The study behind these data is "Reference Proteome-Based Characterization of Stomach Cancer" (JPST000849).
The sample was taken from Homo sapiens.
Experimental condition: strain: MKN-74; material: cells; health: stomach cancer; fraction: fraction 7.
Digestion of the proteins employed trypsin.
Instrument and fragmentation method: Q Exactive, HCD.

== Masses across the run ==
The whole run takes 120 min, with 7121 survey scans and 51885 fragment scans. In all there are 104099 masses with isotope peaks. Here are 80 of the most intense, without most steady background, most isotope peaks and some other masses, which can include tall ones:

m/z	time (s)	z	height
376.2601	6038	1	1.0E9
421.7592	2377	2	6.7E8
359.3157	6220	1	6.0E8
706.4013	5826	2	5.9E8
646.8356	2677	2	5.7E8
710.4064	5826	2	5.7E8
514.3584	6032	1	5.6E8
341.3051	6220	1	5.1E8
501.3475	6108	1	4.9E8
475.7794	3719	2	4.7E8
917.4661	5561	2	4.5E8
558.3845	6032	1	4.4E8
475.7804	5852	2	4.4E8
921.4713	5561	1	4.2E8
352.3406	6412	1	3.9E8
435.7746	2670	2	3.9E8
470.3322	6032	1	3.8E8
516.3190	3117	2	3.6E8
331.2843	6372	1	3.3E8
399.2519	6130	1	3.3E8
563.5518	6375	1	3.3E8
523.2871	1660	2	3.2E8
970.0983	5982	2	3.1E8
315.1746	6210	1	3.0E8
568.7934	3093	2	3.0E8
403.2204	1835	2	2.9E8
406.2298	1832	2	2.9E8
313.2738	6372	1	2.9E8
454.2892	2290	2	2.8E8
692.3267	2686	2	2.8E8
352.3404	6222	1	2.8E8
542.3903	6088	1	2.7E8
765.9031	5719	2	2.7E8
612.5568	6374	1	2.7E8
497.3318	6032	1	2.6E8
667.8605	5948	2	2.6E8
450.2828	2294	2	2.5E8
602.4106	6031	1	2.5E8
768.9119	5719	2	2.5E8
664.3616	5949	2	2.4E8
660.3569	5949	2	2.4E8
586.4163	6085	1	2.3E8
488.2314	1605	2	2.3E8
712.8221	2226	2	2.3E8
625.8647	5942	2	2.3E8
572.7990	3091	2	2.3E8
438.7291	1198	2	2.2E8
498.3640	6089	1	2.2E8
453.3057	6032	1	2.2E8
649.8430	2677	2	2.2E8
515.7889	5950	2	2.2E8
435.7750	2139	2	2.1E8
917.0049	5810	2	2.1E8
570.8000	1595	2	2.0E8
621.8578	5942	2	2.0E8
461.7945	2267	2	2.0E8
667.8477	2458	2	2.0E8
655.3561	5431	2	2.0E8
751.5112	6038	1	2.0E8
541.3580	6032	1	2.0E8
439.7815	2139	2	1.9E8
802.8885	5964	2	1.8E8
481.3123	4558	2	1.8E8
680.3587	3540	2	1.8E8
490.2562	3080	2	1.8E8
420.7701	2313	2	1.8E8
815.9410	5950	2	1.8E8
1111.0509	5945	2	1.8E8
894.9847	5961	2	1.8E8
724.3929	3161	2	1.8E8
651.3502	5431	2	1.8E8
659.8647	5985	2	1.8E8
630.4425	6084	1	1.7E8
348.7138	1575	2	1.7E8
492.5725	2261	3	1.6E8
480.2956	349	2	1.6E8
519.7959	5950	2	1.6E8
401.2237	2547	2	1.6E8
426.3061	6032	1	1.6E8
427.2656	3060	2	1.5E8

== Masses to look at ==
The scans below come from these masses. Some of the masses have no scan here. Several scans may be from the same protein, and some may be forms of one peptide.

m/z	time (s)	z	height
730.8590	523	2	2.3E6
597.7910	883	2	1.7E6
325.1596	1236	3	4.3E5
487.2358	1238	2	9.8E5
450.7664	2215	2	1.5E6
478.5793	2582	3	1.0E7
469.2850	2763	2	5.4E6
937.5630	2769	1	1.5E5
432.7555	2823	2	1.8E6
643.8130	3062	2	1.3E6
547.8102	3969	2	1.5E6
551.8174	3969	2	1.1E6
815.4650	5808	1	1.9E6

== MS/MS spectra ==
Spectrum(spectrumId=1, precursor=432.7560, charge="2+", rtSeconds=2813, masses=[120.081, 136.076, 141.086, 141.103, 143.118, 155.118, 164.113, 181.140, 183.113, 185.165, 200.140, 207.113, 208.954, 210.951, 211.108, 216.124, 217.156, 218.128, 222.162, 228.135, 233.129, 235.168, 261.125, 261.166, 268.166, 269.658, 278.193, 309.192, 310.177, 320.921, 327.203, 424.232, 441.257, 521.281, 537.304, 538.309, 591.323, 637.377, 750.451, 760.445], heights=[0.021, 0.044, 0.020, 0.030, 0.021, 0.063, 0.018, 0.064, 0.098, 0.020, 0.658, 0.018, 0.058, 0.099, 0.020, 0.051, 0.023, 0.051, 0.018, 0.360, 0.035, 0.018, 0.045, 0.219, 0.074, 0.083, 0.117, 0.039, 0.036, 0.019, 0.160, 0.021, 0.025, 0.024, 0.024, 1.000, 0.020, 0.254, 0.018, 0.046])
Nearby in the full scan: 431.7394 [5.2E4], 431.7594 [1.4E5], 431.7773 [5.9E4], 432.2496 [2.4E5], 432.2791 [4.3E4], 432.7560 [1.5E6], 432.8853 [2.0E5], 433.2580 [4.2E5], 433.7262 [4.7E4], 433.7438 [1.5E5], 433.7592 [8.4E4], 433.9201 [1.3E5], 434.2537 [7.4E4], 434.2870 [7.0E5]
Identified fragments:
538.309 y4
200.140 a2
228.135 b2
637.377 y5
327.203 b3
269.658 y4++
181.140 y1
309.192 b3-H2O
310.177 b3-NH3
521.281 y4-NH3
211.108 b2-NH3
750.451 y6
164.113 y1-NH3
Likeliest peptide: NLVM[Oxidation]PLR[Label:13C(6)]
Match confidence: more likely than not
Could also be: NLVPM[Oxidation]LR[Label:13C(6)] (less likely)
The peaks leave doubt about the order of one residue pair.

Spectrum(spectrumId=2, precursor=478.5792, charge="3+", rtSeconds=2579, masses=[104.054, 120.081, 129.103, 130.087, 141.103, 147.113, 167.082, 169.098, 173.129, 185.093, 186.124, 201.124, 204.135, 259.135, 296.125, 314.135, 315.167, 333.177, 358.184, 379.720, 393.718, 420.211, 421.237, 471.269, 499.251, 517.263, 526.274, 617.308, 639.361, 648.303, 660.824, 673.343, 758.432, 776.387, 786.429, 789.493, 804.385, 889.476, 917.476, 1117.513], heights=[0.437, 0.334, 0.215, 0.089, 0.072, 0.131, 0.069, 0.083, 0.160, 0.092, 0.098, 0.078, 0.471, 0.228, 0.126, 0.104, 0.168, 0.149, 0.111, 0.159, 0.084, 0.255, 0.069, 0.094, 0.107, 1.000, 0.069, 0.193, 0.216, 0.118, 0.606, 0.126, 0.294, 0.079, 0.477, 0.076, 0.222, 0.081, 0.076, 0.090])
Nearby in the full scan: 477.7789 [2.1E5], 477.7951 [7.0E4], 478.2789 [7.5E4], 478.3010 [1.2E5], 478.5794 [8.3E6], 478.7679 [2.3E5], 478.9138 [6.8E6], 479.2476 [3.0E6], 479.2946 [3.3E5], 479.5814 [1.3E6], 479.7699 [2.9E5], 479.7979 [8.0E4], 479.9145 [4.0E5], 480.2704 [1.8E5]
Identified fragments:
517.263 y5
660.824 y12++
786.429 b7
204.135 y2
104.054 Imm-M
120.081 Imm-F
758.432 a7
420.211 y4
259.135 y5++
639.361 b6
129.103 y1-H2O
617.308 y11++
315.167 b3
173.129 a2
333.177 y3
147.113 y1
296.125 internal-PSE-H2O
648.303 y6
358.184 internal-SNR
499.251 y5-H2O
314.135 internal-PSE
186.124 y2-H2O
471.269 b4
185.093 internal-PS
130.087 y1-NH3
393.718 b7++
169.098 internal-PA
889.476 a8
201.124 b2
917.476 b8
141.103 internal-PA-CO
167.082 internal-PS-H2O
Likeliest peptide: LSNRPAFMPSEGK
Match confidence: highly likely

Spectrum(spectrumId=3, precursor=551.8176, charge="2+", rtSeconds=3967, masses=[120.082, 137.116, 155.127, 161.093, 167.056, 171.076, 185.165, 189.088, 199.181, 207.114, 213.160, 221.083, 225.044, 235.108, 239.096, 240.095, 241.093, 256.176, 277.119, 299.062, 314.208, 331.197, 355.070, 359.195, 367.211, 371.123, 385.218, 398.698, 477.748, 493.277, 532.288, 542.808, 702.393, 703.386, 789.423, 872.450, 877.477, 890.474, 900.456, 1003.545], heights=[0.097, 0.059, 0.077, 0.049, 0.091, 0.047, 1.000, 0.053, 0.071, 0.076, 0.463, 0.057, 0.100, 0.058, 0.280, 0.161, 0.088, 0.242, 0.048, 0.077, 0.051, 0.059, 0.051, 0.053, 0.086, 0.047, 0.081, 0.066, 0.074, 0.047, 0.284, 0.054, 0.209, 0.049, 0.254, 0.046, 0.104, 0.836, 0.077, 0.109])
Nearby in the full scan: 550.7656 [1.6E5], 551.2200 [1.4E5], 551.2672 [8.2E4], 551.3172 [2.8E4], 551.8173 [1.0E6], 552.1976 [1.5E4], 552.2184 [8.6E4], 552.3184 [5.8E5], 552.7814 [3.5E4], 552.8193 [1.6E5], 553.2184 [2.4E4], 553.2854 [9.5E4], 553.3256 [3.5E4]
Identified fragments:
185.165 a2
890.474 y8
213.160 b2
532.288 y4
789.423 y7
256.176 y2
702.393 y6
120.082 Imm-F
367.211 y3-H2O
385.218 y3
155.127 y1
137.116 y1-H2O
542.808 p-H2O++
189.088 internal-TS
359.195 internal-LTSG
314.208 b3
161.093 internal-TS-CO
277.119 internal-FE
493.277 y9-H2O++
171.076 internal-TS-H2O
Likeliest peptide: VLTSGIFETK[Label:13C(6)15N(2)]
Match confidence: almost certain

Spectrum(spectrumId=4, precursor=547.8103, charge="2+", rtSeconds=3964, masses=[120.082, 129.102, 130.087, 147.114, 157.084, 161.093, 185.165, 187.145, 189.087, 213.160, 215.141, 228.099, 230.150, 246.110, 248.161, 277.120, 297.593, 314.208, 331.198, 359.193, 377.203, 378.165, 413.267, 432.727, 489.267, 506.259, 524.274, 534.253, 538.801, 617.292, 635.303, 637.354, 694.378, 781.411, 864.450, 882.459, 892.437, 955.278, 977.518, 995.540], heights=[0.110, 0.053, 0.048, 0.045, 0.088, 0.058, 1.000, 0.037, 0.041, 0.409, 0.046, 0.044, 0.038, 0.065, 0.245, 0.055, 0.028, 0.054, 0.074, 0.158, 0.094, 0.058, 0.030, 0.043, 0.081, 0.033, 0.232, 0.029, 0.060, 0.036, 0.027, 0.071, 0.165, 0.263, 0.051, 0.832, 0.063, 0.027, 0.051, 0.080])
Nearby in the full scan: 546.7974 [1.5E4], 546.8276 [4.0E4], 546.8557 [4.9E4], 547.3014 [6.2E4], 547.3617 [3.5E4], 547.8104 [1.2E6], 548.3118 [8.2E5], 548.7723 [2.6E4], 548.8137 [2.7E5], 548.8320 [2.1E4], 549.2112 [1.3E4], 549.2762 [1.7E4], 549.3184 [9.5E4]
Compared with scan 3, the neutral mass is about 8.01 Da lighter. The peaks in common include that scan's b2 and b3. Shifted by that mass: scan 3's y1 to 147.114, y2 to 248.161, y3 to 377.203, y4 to 524.274, y6 to 694.378.
Identified fragments:
185.165 a2
882.459 y8
213.160 b2
781.411 y7
248.161 y2
524.274 y4
694.378 y6
359.193 y3-H2O
120.082 Imm-F
377.203 y3
489.267 y9-H2O++
995.540 y9
637.354 y5
246.110 internal-TSG
538.801 p-H2O++
378.165 internal-FET
161.093 internal-TS-CO
277.120 internal-FE
314.208 b3
129.102 y1-H2O
864.450 y8-H2O
130.087 y1-NH3
215.141 internal-LT
147.114 y1
228.099 internal-TSG-H2O
432.727 y8-H2O++
189.087 internal-TS
230.150 y2-H2O
187.145 internal-LT-CO
506.259 y4-H2O
Likeliest peptide: VLTSGIFETK
Match confidence: almost certain

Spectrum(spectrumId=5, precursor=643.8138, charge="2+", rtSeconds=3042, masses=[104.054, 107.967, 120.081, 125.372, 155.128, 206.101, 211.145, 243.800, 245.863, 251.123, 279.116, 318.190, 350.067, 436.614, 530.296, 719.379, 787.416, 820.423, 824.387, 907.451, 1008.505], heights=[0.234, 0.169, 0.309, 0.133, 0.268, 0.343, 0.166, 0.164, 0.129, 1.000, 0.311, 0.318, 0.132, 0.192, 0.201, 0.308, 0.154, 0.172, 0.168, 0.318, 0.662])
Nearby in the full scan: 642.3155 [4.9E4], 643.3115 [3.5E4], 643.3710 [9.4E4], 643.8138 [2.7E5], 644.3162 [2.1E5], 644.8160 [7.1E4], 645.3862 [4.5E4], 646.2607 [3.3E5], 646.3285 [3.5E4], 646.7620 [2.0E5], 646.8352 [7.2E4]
Identified fragments:
251.123 a2
1008.505 y10
907.451 y9
318.190 y2
279.116 b2
120.081 Imm-F
719.379 y7
155.128 y1
104.054 Imm-M
820.423 y8
Likeliest peptide: MFTSTGSSGLYK[Label:13C(6)15N(2)]
Match confidence: almost certain

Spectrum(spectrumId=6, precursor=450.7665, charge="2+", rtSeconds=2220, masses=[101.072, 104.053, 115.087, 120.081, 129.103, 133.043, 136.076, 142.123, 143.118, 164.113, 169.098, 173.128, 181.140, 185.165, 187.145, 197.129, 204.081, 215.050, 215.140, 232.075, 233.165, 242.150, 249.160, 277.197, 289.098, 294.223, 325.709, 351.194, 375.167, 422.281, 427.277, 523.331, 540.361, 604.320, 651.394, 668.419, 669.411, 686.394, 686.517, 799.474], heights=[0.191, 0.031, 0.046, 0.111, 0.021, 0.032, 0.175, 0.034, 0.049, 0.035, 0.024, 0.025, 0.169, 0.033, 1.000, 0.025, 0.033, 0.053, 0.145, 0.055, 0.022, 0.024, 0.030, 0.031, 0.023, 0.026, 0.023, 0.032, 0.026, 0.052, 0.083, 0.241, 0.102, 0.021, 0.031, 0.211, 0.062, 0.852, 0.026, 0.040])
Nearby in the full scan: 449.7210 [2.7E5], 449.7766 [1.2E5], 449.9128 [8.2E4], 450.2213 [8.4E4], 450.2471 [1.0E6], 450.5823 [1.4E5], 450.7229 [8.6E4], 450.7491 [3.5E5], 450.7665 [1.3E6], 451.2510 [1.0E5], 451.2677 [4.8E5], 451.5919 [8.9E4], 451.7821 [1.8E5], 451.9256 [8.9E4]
Identified fragments:
187.145 a2
686.394 y5
523.331 y4
101.072 Imm-Q
136.076 Imm-Y
181.140 y1
215.140 b2
422.281 y3
799.474 y6
164.113 y1-NH3
277.197 y2-NH3
294.223 y2
197.129 b2-H2O
242.150 internal-QI
Likeliest peptide: TLYTQIR[Label:13C(6)]
Match confidence: almost certain

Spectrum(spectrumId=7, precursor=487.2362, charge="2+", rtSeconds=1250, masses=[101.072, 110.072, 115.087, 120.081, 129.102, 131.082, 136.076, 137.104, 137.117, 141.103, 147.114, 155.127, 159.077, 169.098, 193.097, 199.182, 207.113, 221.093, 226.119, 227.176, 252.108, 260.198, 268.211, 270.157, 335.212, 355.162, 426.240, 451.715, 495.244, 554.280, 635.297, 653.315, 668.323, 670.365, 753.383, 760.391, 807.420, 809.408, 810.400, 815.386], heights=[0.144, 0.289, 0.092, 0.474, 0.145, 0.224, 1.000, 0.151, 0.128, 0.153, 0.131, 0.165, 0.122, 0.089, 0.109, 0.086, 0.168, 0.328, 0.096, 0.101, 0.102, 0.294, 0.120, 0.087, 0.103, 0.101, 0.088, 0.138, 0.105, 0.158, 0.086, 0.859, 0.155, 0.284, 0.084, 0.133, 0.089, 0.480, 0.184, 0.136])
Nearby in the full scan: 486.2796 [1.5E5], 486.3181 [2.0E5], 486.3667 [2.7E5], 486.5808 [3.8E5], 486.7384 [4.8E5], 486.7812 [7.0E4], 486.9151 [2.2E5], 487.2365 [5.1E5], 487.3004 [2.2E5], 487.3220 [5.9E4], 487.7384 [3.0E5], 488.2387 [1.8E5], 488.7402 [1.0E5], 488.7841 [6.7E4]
Identified fragments:
120.081 Imm-F
110.072 Imm-H
131.082 a2
155.127 y1
554.280 y4
668.323 y5
451.715 y7++
815.386 y6
137.117 y1-H2O
159.077 b2
270.157 y2
Likeliest peptide: ASFNHFDK[Label:13C(6)15N(2)]
Match confidence: almost certain

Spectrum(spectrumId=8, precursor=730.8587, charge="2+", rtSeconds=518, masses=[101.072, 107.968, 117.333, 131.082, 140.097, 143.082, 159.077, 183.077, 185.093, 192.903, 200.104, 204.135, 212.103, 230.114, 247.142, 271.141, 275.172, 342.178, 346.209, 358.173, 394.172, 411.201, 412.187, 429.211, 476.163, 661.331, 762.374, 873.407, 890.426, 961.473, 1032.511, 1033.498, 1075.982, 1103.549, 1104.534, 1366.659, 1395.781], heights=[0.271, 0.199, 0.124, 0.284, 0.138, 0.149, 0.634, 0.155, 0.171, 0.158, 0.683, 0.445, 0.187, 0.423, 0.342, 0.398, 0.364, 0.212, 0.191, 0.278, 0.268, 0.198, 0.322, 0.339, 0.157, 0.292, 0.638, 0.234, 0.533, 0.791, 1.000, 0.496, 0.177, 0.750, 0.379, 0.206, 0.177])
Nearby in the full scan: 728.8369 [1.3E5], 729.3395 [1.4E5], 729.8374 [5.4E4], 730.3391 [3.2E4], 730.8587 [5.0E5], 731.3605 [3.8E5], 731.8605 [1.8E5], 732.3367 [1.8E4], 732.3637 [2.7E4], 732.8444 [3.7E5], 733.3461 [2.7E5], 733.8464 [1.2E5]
Identified fragments:
1032.511 y11
961.473 y10
1103.549 y12
200.104 internal-AQ
762.374 y8
159.077 b2
204.135 y2
230.114 b3
271.141 internal-AAQ
275.172 y3
429.211 b5
412.187 b5-NH3
661.331 y7
131.082 a2
358.173 b4
101.072 Imm-Q
873.407 y9-NH3
342.178 internal-AAQA
411.201 b5-H2O
346.209 y4
212.103 b3-H2O
143.082 internal-AA
Likeliest peptide: SAAQAAAQTNSNAAGK
Match confidence: almost certain

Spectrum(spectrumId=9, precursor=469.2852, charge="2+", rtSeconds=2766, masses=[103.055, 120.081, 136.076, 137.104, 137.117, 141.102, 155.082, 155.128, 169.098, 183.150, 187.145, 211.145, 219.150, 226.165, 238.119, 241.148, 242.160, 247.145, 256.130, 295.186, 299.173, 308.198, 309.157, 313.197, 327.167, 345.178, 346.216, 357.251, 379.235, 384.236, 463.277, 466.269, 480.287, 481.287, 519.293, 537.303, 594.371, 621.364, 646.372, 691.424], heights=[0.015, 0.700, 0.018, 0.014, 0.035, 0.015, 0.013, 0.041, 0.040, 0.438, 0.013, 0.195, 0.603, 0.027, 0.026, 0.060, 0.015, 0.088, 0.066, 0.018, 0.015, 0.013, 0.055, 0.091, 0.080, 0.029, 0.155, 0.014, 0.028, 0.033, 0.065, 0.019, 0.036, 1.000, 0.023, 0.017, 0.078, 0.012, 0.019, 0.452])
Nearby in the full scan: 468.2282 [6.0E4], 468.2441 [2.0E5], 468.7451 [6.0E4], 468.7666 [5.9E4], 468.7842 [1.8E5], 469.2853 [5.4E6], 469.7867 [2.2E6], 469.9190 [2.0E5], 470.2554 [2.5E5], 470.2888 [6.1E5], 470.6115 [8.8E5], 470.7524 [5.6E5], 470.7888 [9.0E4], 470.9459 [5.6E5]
Identified fragments:
481.287 y5
120.081 Imm-F
219.150 a2
691.424 y7
183.150 internal-PL-CO
211.145 internal-PL
346.216 y7++
313.197 y3
247.145 b2
327.167 internal-PASA
594.371 y6
256.130 internal-PAS
463.277 y5-H2O
241.148 y5++
155.128 y1
169.098 internal-PA
137.117 y1-H2O
384.236 y4
379.235 internal-PLPA
226.165 y2
238.119 internal-PAS-H2O
466.269 internal-PLPAS
295.186 y3-H2O
537.303 internal-PLPASA
141.102 internal-PA-CO
308.198 internal-PLP
Likeliest peptide: FVPLPASAK[Label:13C(6)15N(2)]
Match confidence: almost certain

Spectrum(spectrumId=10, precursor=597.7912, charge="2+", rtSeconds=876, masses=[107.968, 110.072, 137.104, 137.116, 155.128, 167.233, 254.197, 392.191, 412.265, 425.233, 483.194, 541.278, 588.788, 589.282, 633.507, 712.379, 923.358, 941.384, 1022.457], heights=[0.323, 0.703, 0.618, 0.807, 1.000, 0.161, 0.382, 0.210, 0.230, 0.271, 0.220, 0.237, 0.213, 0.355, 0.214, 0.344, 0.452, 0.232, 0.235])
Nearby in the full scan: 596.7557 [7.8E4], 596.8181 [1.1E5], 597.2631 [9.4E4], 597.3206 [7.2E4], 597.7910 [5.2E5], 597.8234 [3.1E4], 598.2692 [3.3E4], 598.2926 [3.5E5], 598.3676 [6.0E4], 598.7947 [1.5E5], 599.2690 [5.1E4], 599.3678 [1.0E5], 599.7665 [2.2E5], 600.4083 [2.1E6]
Identified fragments:
155.128 y1
137.116 y1-H2O
110.072 Imm-H
923.358 b10-H2O
254.197 y2
589.282 p-NH3++
712.379 y6
425.233 y7++
1022.457 b11-H2O
941.384 b10
412.265 y4
483.194 b6
588.788 p-H2O++
Likeliest peptide: GGSGSHNWGTVK[Label:13C(6)15N(2)]
Match confidence: more likely than not

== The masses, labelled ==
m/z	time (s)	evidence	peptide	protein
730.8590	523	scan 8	SAAQAAAQTNSNAAGK	SERBP1
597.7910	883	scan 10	GGSGSHNWGTVK[Label:13C(6)15N(2)] (uncertain)	SERBP1, if the peptide is right
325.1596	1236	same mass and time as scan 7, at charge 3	ASFNHFDK[Label:13C(6)15N(2)]	ACTN4
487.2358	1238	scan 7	ASFNHFDK[Label:13C(6)15N(2)]	ACTN4
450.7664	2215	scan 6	TLYTQIR[Label:13C(6)]	GPS1
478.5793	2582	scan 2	LSNRPAFMPSEGK	ACTN4 (or a close relative)
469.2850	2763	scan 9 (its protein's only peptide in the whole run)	FVPLPASAK[Label:13C(6)15N(2)]	TAPBP (rests on one peptide)
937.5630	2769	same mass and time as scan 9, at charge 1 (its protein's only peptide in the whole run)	FVPLPASAK[Label:13C(6)15N(2)]	TAPBP (rests on one peptide)
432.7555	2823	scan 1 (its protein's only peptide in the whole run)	NLVM[Oxidation]PLR[Label:13C(6)] (uncertain)	KCNMA1, if the peptide is right (rests on one peptide)
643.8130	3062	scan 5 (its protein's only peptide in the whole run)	MFTSTGSSGLYK[Label:13C(6)15N(2)]	UBAC2 (rests on one peptide)
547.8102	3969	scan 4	VLTSGIFETK	GNAS
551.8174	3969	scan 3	VLTSGIFETK[Label:13C(6)15N(2)]	GNAS
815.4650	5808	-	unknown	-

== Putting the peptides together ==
- Scans 2 and 7: 2 peptides of Alpha-actinin-4 (ACTN4, O43707). These scans cover residues 366-378 and 772-779 of its 911 residues. 1 of the peptides could also come from a close relative.